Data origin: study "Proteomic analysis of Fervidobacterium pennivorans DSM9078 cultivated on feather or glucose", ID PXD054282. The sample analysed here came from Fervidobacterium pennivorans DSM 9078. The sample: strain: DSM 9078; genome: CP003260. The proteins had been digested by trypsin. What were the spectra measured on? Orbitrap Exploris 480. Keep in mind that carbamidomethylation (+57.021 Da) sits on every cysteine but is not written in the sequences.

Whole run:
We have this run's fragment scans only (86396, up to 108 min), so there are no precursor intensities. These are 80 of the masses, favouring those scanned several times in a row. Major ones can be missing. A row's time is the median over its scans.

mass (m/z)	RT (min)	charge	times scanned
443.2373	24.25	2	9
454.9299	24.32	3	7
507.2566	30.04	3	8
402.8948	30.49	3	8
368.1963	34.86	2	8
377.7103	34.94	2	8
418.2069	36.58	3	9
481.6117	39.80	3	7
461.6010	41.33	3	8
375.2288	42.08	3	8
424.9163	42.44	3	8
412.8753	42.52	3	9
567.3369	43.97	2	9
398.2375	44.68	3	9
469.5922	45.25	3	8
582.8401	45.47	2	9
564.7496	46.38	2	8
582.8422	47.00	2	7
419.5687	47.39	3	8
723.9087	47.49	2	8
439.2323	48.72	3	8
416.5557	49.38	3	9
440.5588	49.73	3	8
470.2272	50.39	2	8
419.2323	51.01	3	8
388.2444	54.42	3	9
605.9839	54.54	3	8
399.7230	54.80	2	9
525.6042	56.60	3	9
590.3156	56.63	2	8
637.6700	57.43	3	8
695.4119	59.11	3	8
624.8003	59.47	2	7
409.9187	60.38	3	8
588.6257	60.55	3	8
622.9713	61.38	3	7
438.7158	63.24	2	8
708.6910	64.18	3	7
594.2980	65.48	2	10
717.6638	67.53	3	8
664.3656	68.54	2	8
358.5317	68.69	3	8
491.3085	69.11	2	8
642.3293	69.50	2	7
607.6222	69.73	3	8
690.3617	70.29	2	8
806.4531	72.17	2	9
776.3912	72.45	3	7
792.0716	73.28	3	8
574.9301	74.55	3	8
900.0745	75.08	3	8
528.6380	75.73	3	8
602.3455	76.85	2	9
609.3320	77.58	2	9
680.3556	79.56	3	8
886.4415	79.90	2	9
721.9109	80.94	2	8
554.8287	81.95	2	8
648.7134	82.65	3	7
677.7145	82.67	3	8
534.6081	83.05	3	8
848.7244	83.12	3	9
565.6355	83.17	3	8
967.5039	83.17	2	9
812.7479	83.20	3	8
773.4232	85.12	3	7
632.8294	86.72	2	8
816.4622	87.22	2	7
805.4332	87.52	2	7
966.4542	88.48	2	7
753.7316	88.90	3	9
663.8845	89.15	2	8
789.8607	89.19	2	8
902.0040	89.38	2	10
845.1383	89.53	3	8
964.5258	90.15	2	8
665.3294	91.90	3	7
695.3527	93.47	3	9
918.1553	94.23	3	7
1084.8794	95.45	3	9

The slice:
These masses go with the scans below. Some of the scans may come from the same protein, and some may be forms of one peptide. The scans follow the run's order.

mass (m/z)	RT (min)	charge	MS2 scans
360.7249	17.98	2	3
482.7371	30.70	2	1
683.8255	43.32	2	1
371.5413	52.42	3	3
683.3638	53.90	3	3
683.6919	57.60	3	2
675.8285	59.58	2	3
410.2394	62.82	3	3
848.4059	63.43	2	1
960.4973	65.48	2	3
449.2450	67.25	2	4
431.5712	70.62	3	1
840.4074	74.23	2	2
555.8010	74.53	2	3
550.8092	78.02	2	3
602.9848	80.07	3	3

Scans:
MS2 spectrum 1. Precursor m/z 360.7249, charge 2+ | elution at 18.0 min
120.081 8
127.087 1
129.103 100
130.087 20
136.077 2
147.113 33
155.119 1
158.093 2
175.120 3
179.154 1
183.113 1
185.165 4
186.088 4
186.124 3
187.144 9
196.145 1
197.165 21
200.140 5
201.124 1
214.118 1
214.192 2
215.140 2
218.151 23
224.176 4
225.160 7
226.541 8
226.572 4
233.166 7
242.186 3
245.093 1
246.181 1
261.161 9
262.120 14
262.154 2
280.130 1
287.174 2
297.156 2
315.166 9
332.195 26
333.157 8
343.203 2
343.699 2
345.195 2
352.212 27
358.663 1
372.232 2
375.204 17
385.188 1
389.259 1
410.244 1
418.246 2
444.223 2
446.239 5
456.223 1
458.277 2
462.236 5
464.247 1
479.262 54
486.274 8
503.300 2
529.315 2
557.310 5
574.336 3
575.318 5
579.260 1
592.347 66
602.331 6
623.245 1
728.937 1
Best candidate: none found

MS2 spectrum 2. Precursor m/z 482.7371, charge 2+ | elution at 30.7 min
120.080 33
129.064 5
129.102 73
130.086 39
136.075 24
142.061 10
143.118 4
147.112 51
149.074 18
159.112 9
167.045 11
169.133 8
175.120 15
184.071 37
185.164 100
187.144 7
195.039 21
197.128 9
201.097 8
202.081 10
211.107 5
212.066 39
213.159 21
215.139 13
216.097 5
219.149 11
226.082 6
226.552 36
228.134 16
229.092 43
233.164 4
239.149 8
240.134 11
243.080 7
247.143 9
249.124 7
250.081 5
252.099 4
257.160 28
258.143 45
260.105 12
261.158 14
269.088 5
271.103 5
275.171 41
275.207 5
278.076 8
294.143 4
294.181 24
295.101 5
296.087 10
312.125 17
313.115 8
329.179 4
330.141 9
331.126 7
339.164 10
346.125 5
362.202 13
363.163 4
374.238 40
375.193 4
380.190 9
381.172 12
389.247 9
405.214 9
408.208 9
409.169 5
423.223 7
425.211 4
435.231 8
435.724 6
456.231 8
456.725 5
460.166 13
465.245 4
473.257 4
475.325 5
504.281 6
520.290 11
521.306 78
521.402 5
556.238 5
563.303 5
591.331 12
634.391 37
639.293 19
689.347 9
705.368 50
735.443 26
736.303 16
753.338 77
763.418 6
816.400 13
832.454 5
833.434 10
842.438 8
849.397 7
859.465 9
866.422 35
Best candidate: MQNAMTLR
Certainty: 90%
Source protein: Anti-sigma factor antagonist (Ferpe_0995, H9UC61)
Peak assignments:
ion	m/z
y1	175.12
b2-NH3	243.08
b2	260.11
y3	389.25
y7-H2O++	408.21
y4	520.29
y5	591.33
y6	705.37
y7-NH3	816.40
y7	833.43

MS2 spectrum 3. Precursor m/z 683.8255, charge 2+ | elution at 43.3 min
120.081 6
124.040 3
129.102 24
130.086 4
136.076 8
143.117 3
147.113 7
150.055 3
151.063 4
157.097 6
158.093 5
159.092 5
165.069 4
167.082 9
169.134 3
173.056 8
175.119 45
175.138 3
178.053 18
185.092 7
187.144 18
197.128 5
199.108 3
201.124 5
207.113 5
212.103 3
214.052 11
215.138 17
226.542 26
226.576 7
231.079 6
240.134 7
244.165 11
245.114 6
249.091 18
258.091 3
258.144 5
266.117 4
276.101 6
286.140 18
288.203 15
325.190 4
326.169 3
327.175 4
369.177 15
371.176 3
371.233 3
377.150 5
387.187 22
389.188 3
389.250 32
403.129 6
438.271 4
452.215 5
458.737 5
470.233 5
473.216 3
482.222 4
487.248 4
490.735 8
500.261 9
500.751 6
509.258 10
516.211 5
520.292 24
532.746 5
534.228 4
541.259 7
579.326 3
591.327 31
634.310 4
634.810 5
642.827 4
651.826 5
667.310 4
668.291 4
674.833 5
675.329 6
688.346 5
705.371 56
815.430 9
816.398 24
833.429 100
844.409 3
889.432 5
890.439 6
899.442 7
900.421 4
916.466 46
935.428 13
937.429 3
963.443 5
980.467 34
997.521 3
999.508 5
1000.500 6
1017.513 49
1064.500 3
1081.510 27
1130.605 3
Against scan 2, this peptide measures about 402.18 Da heavier. Shared peaks include that scan's y1, y3, y4, y5, y6 and y7.
Best candidate: GDITM[Oxidation]QNAMTLR
Certainty: 99%
Source protein: Anti-sigma factor antagonist (Ferpe_0995, H9UC61)
Peak assignments:
ion	m/z
y1-NH3	158.09
b2	173.06
y1	175.12
int IT-CO	187.14
int IT-H2O	197.13
int IT	215.14
int TM[Oxidation]-H2O	231.08
int TM[Oxidation]	249.09
a3	258.14
int M[Oxidation]Q	276.10
b3	286.14
y2	288.20
b4-H2O	369.18
int TM[Oxidation]Q	377.15
b4	387.19
y3	389.25
y8-CH4SO++	458.74
y8-NH3++	482.22
y8++	490.74
y9-CH4SO++	509.26
b5-H2O	516.21
y4	520.29
y9-NH3++	532.75
b5	534.23
y9++	541.26
y5	591.33
parent-CH4SO++	651.83
y6-NH3	688.35
y6	705.37
y7-NH3	816.40
y7	833.43
y8-CH4SO	916.47
y8-NH3	963.44
y8	980.47
y9-CH4SO	1017.51
y9	1081.51
y10-CH4SO	1130.61

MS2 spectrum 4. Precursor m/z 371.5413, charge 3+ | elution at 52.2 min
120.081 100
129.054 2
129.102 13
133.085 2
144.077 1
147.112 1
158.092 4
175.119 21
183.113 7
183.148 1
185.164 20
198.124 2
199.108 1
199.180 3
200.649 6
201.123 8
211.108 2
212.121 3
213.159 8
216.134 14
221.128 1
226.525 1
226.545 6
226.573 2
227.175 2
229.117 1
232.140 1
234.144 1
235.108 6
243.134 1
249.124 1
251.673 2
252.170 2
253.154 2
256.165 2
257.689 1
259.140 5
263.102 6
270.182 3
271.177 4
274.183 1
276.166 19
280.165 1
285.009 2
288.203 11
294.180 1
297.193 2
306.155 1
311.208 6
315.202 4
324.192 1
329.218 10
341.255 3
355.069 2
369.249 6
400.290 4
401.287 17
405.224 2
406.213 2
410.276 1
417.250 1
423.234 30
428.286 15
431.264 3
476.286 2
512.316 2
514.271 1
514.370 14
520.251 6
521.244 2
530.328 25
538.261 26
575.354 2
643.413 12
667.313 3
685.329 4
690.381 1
Best candidate: SKIVFDFTR
Certainty: 99%
Source protein: Anti-sigma factor antagonist (Ferpe_0995, H9UC61)
Peak assignments:
ion	m/z
immonium F	120.08
y1-NH3	158.09
y1	175.12
int IV-CO	185.16
b2-H2O	198.12
b2-NH3	199.11
y3++	212.12
int IV	213.16
b2	216.13
int FT-CO	221.13
int FD-CO	235.11
int FT	249.12
y2-NH3	259.14
int FD	263.10
y2	276.17
b3-H2O	311.21
b3	329.22
int KIV	341.26
a4	400.29
y3-H2O	405.22
b4-H2O	410.28
y3	423.23
b4	428.29
y4-H2O	520.25
y4	538.26
b5	575.35
y5-H2O	667.31
y5	685.33
b6	690.38

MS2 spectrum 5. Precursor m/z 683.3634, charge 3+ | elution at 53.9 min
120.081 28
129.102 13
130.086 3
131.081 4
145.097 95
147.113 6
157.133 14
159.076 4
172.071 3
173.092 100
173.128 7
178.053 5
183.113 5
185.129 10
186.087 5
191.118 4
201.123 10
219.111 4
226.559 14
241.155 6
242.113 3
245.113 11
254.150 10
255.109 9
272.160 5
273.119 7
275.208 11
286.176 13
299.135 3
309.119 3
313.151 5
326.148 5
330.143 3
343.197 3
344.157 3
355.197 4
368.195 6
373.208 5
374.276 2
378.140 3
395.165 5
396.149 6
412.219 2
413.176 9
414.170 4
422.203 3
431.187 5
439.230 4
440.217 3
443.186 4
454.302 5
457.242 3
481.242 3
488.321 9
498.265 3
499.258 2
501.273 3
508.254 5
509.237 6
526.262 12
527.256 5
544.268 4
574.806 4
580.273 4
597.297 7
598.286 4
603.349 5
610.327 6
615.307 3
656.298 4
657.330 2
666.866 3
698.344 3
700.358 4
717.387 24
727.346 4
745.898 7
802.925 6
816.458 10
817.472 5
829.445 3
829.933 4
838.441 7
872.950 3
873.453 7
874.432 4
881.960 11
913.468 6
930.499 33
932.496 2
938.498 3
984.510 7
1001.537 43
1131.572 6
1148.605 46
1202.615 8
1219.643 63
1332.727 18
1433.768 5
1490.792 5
Best candidate: TALSANGTIAFANVNDNVKK
Certainty: 99%
Source protein: Anti-sigma factor antagonist (Ferpe_0995, H9UC61)
Peak assignments:
ion	m/z
immonium F	120.08
y1-H2O	129.10
y1-NH3	130.09
int SA-CO	131.08
a2	145.10
y1	147.11
int AL-CO	157.13
int SA	159.08
int NG	172.07
b2	173.09
int LS-CO	173.13
int LS-H2O	183.11
int AL	185.13
int AN	186.09
int AF-CO	191.12
int LS	201.12
int AF	219.11
int ALS-H2O	254.15
int SAN-H2O	255.11
int ALS	272.16
int SAN	273.12
y2	275.21
b3	286.18
int SANG	330.14
int ALSA	343.20
int ANGT	344.16
b4-H2O	355.20
b4	373.21
y3	374.28
int NVND	443.19
y8-NH3++	457.24
y4	488.32
y9++	501.27
y10++	574.81
b7-H2O	597.30
b7-NH3	598.29
y5	603.35
y11++	610.33
b7	615.31
y12++	666.87
b8-H2O	698.34
y6-NH3	700.36
y6	717.39
y14++	745.90
y15++	802.93
y7	816.46
b9	829.45
y16-NH3++	829.93
y16++	838.44
y17-H2O++	872.95
y17-NH3++	873.45
y17++	881.96
y8-NH3	913.47
y8	930.50
y18++	938.50
y9-NH3	984.51
y9	1001.54
y10-NH3	1131.57
y10	1148.61
y11-NH3	1202.62
y11	1219.64
y12	1332.73
y13	1433.77
y14	1490.79

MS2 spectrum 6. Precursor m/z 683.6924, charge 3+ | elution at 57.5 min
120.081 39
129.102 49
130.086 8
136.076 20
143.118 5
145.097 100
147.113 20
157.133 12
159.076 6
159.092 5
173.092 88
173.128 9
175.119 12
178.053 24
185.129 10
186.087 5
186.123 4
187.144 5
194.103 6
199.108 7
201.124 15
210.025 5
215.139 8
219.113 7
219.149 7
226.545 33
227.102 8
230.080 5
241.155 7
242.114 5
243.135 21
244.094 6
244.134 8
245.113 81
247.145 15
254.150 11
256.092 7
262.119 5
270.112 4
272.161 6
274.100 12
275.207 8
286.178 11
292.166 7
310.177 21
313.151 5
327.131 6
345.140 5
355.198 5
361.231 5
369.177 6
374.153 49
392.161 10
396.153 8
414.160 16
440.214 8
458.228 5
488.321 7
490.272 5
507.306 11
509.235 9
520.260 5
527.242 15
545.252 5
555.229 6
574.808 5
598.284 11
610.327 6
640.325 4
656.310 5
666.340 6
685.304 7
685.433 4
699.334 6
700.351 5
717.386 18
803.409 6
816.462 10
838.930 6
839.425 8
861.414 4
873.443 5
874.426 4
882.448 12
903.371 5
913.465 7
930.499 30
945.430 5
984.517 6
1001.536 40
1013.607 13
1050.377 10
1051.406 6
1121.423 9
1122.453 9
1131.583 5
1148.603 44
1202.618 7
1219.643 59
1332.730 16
Against scan 5, this peptide measures about 0.99 Da heavier. Recurring here: that scan's y7, y8, y9, y10, y10++, y11, y11++ and y12. Moved by the same mass, divided by the ion's charge: that scan's y15++ to 803.41, y16++ to 838.93, y17++ to 882.45.
Best candidate: TALSAN[Deamidated]GTIAFANVNDNVKK
Certainty: 95%
Source protein: Anti-sigma factor antagonist (Ferpe_0995, H9UC61)
Peak assignments:
ion	m/z
immonium F	120.08
y1-H2O	129.10
y1-NH3	130.09
a2	145.10
y1	147.11
int AL-CO	157.13
int SA	159.08
b2	173.09
int LS-CO	173.13
int AL	185.13
int AN	186.09
int TI-CO	187.14
int LS	201.12
int TI	215.14
int AF	219.11
int AN[Deamidated]G	244.09
int ALS-H2O	254.15
int ALS	272.16
y2	275.21
b3	286.18
int AN[Deamidated]GT	345.14
b4-H2O	355.20
y4	488.32
y10++	574.81
b7-H2O	598.28
y11++	610.33
b8-H2O	699.33
y6-NH3	700.35
y6	717.39
y15++	803.41
y7	816.46
y16++	838.93
y16++ isotope	839.43
y17-H2O++	873.44
y17++	882.45
y8-NH3	913.47
y8	930.50
y9-NH3	984.52
y9	1001.54
y10-NH3	1131.58
y10	1148.60
y11-NH3	1202.62
y11	1219.64
y12	1332.73

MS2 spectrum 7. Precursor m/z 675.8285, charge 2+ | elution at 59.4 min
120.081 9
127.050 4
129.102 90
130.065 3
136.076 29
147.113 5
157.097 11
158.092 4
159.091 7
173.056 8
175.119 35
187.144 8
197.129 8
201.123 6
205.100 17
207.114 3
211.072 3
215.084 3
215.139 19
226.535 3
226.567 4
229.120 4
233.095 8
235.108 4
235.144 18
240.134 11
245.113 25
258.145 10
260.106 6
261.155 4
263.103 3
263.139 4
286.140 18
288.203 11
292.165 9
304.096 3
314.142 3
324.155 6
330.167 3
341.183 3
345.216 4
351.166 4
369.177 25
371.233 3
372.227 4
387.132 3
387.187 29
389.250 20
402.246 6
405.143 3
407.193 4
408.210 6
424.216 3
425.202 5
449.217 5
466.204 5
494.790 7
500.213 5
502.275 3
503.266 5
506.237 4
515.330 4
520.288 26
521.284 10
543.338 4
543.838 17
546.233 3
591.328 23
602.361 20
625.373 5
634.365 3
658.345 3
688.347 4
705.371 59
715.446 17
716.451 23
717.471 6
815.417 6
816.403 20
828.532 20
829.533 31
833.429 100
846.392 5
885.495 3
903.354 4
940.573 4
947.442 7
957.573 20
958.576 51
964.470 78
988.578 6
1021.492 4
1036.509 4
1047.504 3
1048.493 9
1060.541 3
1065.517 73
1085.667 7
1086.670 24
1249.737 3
Compared with scan 3, the neutral mass is about 15.99 Da lighter. Shared peaks include that scan's b4, y1, y2, y3, y4, y5, y6 and y7. Shifted by that mass: that scan's y8 to 964.47, y9 to 1065.52.
Best candidate: GDITMQNAMTLR
Certainty: 99%
Source protein: Anti-sigma factor antagonist (Ferpe_0995, H9UC61)
Peak assignments:
ion	m/z
y1-NH3	158.09
b2	173.06
y1	175.12
int IT-CO	187.14
int IT-H2O	197.13
int DI-CO	201.12
int TM-CO	205.10
int TM-H2O	215.08
int IT	215.14
int DI	229.12
int TM	233.10
a3	258.15
int MQ	260.11
b3	286.14
y2	288.20
int DIT	330.17
b4-H2O	369.18
y3-NH3	372.23
b4	387.19
y3	389.25
y7-H2O++	408.21
b5-H2O	500.21
y4-H2O	502.28
y4-NH3	503.27
y4	520.29
y5	591.33
y6-NH3	688.35
y6	705.37
y7-H2O	815.42
y7-NH3	816.40
y7	833.43
y8-NH3	947.44
y8	964.47
y9-H2O	1047.50
y9-NH3	1048.49
y9	1065.52

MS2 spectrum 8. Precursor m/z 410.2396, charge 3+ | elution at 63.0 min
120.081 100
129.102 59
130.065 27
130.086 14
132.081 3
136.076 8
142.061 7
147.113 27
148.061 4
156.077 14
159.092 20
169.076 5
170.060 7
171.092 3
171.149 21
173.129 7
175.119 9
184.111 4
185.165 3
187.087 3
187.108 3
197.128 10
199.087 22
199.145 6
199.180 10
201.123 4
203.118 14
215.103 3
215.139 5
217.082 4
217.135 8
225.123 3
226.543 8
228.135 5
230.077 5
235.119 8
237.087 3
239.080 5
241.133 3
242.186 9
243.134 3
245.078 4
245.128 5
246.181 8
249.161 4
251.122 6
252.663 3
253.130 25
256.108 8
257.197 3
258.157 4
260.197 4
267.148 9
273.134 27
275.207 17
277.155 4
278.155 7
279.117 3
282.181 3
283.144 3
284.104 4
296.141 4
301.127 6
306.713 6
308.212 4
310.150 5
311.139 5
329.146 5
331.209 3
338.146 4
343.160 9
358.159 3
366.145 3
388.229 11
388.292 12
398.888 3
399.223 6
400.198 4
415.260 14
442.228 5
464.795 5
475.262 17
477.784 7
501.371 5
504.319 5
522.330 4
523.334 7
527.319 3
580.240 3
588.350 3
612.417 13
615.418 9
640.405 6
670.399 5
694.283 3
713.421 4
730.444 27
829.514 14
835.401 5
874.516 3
Best candidate: NWVVDNLIKK
Certainty: 99%
Source protein: Anti-sigma factor antagonist (Ferpe_0995, H9UC61)
Peak assignments:
ion	m/z
y1-H2O	129.10
y1-NH3	130.09
y1	147.11
immonium W	159.09
y2-H2O	257.20
a2	273.13
y2	275.21
b2-NH3	284.10
b2	301.13
y5++	308.21
int VDN	329.15
int DNL	343.16
y3	388.29
b3	400.20
y7++	415.26
int VDNL	442.23
y8++	464.80
y4	501.37
y5	615.42
y6-NH3	713.42
y6	730.44
y7	829.51

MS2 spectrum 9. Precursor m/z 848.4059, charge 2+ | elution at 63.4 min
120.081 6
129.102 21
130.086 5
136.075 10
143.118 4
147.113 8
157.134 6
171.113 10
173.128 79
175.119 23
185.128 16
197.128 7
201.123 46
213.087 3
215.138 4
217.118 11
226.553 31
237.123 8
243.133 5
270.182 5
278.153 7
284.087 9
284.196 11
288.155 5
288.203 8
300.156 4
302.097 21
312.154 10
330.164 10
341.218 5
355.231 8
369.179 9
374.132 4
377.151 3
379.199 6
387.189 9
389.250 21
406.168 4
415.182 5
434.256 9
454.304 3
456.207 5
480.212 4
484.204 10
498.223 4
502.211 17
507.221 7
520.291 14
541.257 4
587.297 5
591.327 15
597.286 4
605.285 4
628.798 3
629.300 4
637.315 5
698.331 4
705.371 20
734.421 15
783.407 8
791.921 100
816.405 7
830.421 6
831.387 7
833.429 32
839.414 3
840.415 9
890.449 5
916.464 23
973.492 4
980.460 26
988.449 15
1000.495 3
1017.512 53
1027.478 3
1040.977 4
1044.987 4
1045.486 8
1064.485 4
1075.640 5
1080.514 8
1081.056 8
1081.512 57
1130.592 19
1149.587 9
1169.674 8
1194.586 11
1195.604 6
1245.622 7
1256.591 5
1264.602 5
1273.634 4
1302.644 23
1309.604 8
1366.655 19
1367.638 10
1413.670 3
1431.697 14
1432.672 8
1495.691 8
Against scan 3, this peptide measures about 329.16 Da heavier. The peaks in common include scan 3's y3, y4, y5, y6, y7, y8, y9 and y9++. Moved by the same mass: scan 3's b2 to 502.21 (b5 here).
Best candidate: SLEGDITM[Oxidation]QNAMTLR
Certainty: 99%
Source protein: Anti-sigma factor antagonist (Ferpe_0995, H9UC61)
Peak assignments:
ion	m/z
a2	173.13
y1	175.12
int IT-H2O	197.13
b2	201.12
int IT	215.14
int LE	243.13
int EGD-H2O	284.09
y2	288.20
int LEG	300.16
int EGD	302.10
b3-H2O	312.15
b3	330.16
b4-H2O	369.18
int TM[Oxidation]Q	377.15
b4	387.19
y3	389.25
int LEGD	415.18
b5-H2O	484.20
b5	502.21
y4	520.29
y9++	541.26
y5	591.33
b6-H2O	597.29
b7-H2O	698.33
y6	705.37
y7-NH3	816.41
y7	833.43
parent-H2O++	839.41
y8-CH4SO	916.46
y8	980.46
y9-CH4SO	1017.51
y9-NH3	1064.49
y9	1081.51
y10-CH4SO	1130.59
y10	1194.59
y11-CH4SO	1245.62
y12-CH4SO	1302.64
y11	1309.60
y12	1366.66
y13-CH4SO	1431.70
y13	1495.69

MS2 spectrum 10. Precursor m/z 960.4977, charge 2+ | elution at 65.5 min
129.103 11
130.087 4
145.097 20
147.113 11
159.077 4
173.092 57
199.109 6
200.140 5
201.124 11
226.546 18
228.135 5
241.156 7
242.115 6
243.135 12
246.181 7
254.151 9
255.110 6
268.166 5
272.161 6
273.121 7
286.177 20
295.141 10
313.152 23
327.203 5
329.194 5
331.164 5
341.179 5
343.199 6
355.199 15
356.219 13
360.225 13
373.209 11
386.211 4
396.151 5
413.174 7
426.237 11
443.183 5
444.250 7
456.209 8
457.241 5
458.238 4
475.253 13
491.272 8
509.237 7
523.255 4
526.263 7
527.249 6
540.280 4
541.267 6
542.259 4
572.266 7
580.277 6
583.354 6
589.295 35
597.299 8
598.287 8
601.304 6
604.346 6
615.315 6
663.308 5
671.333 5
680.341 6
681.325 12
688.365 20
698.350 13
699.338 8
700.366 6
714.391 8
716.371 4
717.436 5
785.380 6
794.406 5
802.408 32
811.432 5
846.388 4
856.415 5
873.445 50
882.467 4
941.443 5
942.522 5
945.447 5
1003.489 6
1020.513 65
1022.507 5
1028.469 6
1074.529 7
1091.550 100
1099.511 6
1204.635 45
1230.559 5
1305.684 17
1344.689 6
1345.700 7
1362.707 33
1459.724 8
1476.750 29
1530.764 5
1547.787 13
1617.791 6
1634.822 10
Relative to scan 5, the neutral mass is about 128.09 Da lighter. The peaks in common include that scan's b2, b3, b4, b7 and y1. Shifted by that mass: scan 5's y3 to 246.18 (y2 here), y4 to 360.23 (y3 here), y5 to 475.25 (y4 here), y6 to 589.30 (y5 here), y7 to 688.37 (y6 here).
Best candidate: TALSANGTIAFANVNDNVK
Certainty: 99%
Source protein: Anti-sigma factor antagonist (Ferpe_0995, H9UC61)
Peak assignments:
ion	m/z
y1-H2O	129.10
y1-NH3	130.09
a2	145.10
y1	147.11
int SA	159.08
b2	173.09
int LS	201.12
y2	246.18
int ALS-H2O	254.15
int SAN-H2O	255.11
b3-H2O	268.17
int ALS	272.16
int SAN	273.12
b3	286.18
y3-NH3	343.20
b4-H2O	355.20
y3	360.23
b4	373.21
b5-H2O	426.24
b5	444.25
y4-H2O	457.24
y4	475.25
b6-H2O	540.28
b6-NH3	541.27
y5-NH3	572.27
y5	589.30
b7-H2O	597.30
b7-NH3	598.29
b7	615.32
y6-NH3	671.33
y6	688.37
b8-H2O	698.35
b8-NH3	699.34
y7-NH3	785.38
y7	802.41
b9-H2O	811.43
y8-NH3	856.42
y8	873.45
b10-H2O	882.47
y9-NH3	1003.49
y9	1020.51
y10-NH3	1074.53
y10	1091.55
y11	1204.64
y12	1305.68
y13-H2O	1344.69
y13-H2O isotope	1345.70
y13	1362.71
y14-NH3	1459.72
y14	1476.75
y15-NH3	1530.76
y15	1547.79
y16-NH3	1617.79
y16	1634.82

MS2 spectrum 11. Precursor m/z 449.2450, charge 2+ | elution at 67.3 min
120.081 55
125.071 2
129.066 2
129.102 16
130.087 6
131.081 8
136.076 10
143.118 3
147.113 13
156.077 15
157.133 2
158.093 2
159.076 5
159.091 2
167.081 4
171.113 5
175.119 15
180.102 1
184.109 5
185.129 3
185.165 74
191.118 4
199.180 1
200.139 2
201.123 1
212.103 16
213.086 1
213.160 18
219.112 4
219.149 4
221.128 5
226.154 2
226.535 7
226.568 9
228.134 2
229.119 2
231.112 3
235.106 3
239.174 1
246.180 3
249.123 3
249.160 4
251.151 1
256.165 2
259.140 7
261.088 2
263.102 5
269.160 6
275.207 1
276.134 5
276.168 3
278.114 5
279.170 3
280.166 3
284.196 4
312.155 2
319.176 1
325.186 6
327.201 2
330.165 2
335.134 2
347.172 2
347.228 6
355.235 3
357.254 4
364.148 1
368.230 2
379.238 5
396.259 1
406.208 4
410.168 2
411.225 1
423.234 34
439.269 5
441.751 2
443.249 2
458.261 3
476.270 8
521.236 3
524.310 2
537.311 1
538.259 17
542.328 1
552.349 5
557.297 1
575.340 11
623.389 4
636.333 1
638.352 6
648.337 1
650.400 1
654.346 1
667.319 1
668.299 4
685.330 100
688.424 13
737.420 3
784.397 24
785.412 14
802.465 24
Against scan 4, the neutral mass is about 215.13 Da lighter. The peaks in common include that scan's y1, y2, y3, y4 and y5. Moved by the same mass: scan 4's b4 to 213.16 (b2 here).
Best candidate: IVFDFTR
Certainty: 99%
Source protein: Anti-sigma factor antagonist (Ferpe_0995, H9UC61)
Peak assignments:
ion	m/z
immonium F	120.08
y1-NH3	158.09
y1	175.12
a2	185.17
b2	213.16
int FT-CO	221.13
int FT-H2O	231.11
int FD-CO	235.11
int FT	249.12
y2-NH3	259.14
int FD	263.10
y2	276.17
int DFT	364.15
y3-NH3	406.21
int FDF	410.17
y3	423.23
y4-NH3	521.24
y4	538.26
y5-H2O	667.32
y5-NH3	668.30
y5	685.33
y6	784.40

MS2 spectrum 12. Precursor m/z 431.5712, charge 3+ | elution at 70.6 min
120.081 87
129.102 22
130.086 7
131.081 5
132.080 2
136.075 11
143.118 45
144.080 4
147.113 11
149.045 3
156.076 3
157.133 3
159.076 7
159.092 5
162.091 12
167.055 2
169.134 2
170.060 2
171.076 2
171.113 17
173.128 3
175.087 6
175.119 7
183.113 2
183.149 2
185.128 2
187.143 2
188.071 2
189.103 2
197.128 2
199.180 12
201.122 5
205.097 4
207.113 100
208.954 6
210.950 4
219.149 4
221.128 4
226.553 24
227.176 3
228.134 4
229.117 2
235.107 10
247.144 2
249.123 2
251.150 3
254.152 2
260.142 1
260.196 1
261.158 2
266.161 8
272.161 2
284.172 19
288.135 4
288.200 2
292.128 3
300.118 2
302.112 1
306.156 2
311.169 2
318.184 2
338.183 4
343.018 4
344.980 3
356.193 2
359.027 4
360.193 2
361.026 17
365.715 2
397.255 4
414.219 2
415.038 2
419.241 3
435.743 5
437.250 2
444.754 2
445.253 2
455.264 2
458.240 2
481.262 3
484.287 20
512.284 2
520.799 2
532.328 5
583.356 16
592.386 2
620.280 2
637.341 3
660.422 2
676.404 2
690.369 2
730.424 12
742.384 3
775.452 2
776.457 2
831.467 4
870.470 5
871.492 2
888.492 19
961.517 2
Best candidate: SFGLGTFVSLHK
Certainty: 99%
Source protein: Anti-sigma factor antagonist (Ferpe_0995, H9UC61)
Peak assignments:
ion	m/z
immonium F	120.08
y1-H2O	129.10
y1-NH3	130.09
int GT-CO	131.08
int GL-CO	143.12
y1	147.11
int GT	159.08
int GL	171.11
int SL-CO	173.13
int SL-H2O	183.11
int SL	201.12
int FG	205.10
a2	207.11
int FV-CO	219.15
int TF-CO	221.13
int GLG	228.13
b2	235.11
int FV	247.14
int TF	249.12
int LH	251.15
int LGT-H2O	254.15
y2-H2O	266.16
int LGT	272.16
y2	284.17
b3	292.13
int SLH	338.18
y6++	365.72
y3	397.26
y8-H2O++	435.74
int VSLH	437.25
y8++	444.75
y8++ isotope	445.25
y4	484.29
y10-H2O++	520.80
y5	583.36
y6	730.42
y7	831.47
y8	888.49

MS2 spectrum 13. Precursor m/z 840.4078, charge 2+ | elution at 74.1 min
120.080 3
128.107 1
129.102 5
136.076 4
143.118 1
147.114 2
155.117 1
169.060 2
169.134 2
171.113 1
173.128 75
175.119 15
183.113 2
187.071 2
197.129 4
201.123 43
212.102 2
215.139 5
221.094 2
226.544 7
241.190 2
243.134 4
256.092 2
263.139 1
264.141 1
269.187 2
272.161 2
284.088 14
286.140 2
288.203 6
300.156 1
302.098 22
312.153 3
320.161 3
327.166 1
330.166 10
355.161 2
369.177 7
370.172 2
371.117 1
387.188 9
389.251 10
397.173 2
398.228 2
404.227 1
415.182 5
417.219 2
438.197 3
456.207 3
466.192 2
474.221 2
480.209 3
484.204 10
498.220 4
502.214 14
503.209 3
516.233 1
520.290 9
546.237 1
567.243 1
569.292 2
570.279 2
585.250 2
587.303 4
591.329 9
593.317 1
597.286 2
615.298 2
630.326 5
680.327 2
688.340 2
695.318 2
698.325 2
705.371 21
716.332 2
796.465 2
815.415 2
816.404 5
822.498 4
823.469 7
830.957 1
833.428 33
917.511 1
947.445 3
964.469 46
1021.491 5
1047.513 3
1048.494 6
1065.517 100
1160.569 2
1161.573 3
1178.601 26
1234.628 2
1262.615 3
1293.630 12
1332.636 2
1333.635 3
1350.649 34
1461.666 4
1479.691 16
Compared with scan 9, the neutral mass is about 16.00 Da lighter. Shared peaks include that scan's b5, y1, y2, y3, y4, y5, y6 and y7. Moved by the same mass: that scan's y8 to 964.47, y9 to 1065.52, y10 to 1178.60, y11 to 1293.63, y12 to 1350.65.
Best candidate: SLEGDITMQNAMTLR
Certainty: 99%
Source protein: Anti-sigma factor antagonist (Ferpe_0995, H9UC61)
Peak assignments:
ion	m/z
int EG-H2O	169.06
a2	173.13
y1	175.12
b2-H2O	183.11
int EG	187.07
int IT-H2O	197.13
b2	201.12
int IT	215.14
int LE	243.13
int EGD-H2O	284.09
int GDI	286.14
y2	288.20
int LEG	300.16
int EGD	302.10
b3-H2O	312.15
b3	330.17
b4-H2O	369.18
b4	387.19
y3	389.25
int LEGD	415.18
y7++	417.22
y8-NH3++	474.22
b5-H2O	484.20
b5	502.21
y4	520.29
a6	587.30
y5	591.33
b6-H2O	597.29
b6	615.30
y6-NH3	688.34
y6	705.37
y7-H2O	815.42
y7-NH3	816.40
y7	833.43
y8-NH3	947.45
y8	964.47
y9-H2O	1047.51
y9-NH3	1048.49
y9	1065.52
y10-NH3	1161.57
y10	1178.60
y11	1293.63
y12-H2O	1332.64
y12-NH3	1333.64
y12	1350.65
y13	1479.69

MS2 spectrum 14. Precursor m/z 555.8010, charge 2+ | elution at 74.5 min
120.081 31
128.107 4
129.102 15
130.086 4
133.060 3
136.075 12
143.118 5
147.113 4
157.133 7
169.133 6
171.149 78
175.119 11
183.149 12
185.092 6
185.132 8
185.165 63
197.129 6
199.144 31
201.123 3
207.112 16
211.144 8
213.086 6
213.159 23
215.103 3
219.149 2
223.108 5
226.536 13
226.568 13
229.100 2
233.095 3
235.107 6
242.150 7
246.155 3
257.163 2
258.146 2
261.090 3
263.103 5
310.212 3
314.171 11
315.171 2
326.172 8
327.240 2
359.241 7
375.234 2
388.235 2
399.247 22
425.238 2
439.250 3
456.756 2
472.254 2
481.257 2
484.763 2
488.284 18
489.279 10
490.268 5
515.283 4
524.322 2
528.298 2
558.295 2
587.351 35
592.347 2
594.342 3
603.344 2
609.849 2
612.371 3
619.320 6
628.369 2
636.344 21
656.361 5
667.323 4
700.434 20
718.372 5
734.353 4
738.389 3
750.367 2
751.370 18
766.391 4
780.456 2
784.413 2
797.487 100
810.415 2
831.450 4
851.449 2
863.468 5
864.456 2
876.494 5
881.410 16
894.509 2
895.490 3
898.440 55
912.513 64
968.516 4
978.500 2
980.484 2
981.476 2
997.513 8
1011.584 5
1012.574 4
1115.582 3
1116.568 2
Relative to scan 11, the neutral mass is about 213.11 Da heavier. The peaks in common include that scan's b2. Shifted by that mass: scan 11's y1 to 388.24 (y3 here), y2 to 489.28 (y4 here), y3 to 636.34 (y5 here), y4 to 751.37 (y6 here), y5 to 898.44 (y7 here).
Best candidate: IVFDFTRVN
Certainty: 99%
Source protein: Anti-sigma factor antagonist (Ferpe_0995, H9UC61)
Peak assignments:
ion	m/z
immonium F	120.08
y1	133.06
a2	185.17
b2	213.16
y2-NH3	215.10
y3	388.24
y4-NH3	472.25
b8-NH3++	481.26
y4	489.28
y5-NH3	619.32
y5	636.34
y6-NH3	734.35
y6	751.37
y7-NH3	881.41
y7	898.44
y8-NH3	980.48
y8	997.51

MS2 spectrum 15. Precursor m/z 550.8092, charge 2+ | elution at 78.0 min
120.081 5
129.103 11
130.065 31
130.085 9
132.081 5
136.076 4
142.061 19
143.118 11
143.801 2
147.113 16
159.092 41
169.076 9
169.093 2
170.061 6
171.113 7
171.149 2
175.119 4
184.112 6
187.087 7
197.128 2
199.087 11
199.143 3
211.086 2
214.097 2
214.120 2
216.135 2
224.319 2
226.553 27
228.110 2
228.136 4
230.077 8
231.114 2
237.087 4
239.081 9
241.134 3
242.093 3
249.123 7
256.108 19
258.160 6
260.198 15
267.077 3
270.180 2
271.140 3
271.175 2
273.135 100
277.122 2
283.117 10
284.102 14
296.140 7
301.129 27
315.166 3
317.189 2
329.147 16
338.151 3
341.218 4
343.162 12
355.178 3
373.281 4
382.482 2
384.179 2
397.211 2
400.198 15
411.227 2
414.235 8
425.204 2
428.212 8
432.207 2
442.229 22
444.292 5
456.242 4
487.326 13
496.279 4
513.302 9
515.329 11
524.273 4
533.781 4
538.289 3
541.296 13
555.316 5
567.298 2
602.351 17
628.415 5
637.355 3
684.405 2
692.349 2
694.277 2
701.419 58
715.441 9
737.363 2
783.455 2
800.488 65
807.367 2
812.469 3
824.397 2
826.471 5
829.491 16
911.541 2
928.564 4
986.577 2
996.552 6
Compared with scan 8, the neutral mass is about 128.09 Da lighter. Recurring here: scan 8's b2, b3 and y1. Shifted by that mass: scan 8's y3 to 260.20 (y2 here), y4 to 373.28 (y3 here), y5 to 487.33 (y4 here), y6 to 602.35 (y5 here), y7 to 701.42 (y6 here).
Best candidate: NWVVDNLIK
Certainty: 99%
Source protein: Anti-sigma factor antagonist (Ferpe_0995, H9UC61)
Peak assignments:
ion	m/z
y1-H2O	129.10
y1-NH3	130.09
y1	147.11
immonium W	159.09
int VV-CO	171.15
int VV	199.14
int NL	228.14
int DN	230.08
y2	260.20
a2	273.14
b2-H2O	283.12
b2-NH3	284.10
b2	301.13
int VDN	329.15
int NLI	341.22
int DNL	343.16
y3	373.28
b3	400.20
int VVDN	428.21
int VDNL	442.23
int DNLI	456.24
y4	487.33
y5	602.35
y6	701.42
y7-NH3	783.46
y7	800.49
b7-NH3	824.40
Apparently also in the isolation window: GLVNSLAGVLR (2+), giving b2 171.11, y1 175.12, b3 270.18, y4 444.29, y5 515.33, y6 628.42, y8 829.49, y9 928.56

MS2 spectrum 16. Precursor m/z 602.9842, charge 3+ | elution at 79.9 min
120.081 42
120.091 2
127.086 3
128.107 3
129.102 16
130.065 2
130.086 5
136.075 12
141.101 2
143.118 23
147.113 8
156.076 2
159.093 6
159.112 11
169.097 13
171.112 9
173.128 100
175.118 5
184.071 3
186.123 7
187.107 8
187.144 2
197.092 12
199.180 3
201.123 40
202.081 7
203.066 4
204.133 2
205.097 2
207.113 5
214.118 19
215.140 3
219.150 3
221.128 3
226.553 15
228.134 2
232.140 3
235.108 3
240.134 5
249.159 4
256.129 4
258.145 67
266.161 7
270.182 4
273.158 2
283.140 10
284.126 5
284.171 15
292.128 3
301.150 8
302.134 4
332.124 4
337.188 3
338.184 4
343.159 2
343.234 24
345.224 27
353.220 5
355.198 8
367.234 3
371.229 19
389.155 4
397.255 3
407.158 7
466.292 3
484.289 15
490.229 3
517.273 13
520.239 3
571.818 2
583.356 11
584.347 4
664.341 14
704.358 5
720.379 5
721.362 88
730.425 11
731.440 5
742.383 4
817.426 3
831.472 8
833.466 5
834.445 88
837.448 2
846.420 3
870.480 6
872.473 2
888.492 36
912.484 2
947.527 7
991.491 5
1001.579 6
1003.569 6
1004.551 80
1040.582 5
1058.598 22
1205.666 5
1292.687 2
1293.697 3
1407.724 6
Relative to scan 12, this peptide measures about 514.24 Da heavier. Recurring here: scan 12's y1, y2, y3, y4, y5, y6, y7 and y8.
Best candidate: VNSVDSFGLGTFVSLHK
Certainty: 99%
Source protein: Anti-sigma factor antagonist (Ferpe_0995, H9UC61)
Peak assignments:
ion	m/z
immonium F	120.08
y1-H2O	129.10
y1-NH3	130.09
y1	147.11
a2	186.12
b2-NH3	197.09
b2	214.12
int GLG	228.13
y2-H2O	266.16
a3	273.16
b3-H2O	283.14
b3-NH3	284.13
y2	284.17
int SFG	292.13
b3	301.15
int SVD	302.13
int SLH	338.18
y3	397.26
int DSFG	407.16
y4	484.29
y5	583.36
y6	730.43
y7	831.47
y8-H2O	870.48
y8	888.49
y9	1001.58
y10-H2O	1040.58
y10	1058.60
y11	1205.67
y12	1292.69
y12 isotope	1293.70
y13	1407.72

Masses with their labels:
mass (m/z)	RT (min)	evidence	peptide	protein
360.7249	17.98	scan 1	unknown	-
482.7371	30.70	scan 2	MQNAMTLR	Anti-sigma factor antagonist (H9UC61)
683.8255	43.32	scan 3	GDITM[Oxidation]QNAMTLR	Anti-sigma factor antagonist (H9UC61)
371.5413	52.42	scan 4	SKIVFDFTR	Anti-sigma factor antagonist (H9UC61)
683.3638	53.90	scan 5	TALSANGTIAFANVNDNVKK	Anti-sigma factor antagonist (H9UC61)
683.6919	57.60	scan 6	TALSAN[Deamidated]GTIAFANVNDNVKK	Anti-sigma factor antagonist (H9UC61)
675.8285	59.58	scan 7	GDITMQNAMTLR	Anti-sigma factor antagonist (H9UC61)
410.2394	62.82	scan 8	NWVVDNLIKK	Anti-sigma factor antagonist (H9UC61)
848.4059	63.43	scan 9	SLEGDITM[Oxidation]QNAMTLR	Anti-sigma factor antagonist (H9UC61)
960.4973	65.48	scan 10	TALSANGTIAFANVNDNVK	Anti-sigma factor antagonist (H9UC61)
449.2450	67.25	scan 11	IVFDFTR	Anti-sigma factor antagonist (H9UC61)
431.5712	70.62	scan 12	SFGLGTFVSLHK	Anti-sigma factor antagonist (H9UC61)
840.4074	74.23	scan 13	SLEGDITMQNAMTLR	Anti-sigma factor antagonist (H9UC61)
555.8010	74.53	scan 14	IVFDFTRVN	Anti-sigma factor antagonist (H9UC61)
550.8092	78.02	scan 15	NWVVDNLIK	Anti-sigma factor antagonist (H9UC61)
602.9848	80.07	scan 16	VNSVDSFGLGTFVSLHK	Anti-sigma factor antagonist (H9UC61)

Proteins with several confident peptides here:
- Scans 2, 3, 4, 5, 6, 7, 8, 9, 10, 11, 12, 13, 14, 15 and 16: 12 peptides of Anti-sigma factor antagonist (Ferpe_0995, H9UC61). These scans cover residues 14-38 and 41-86 of its 111 residues.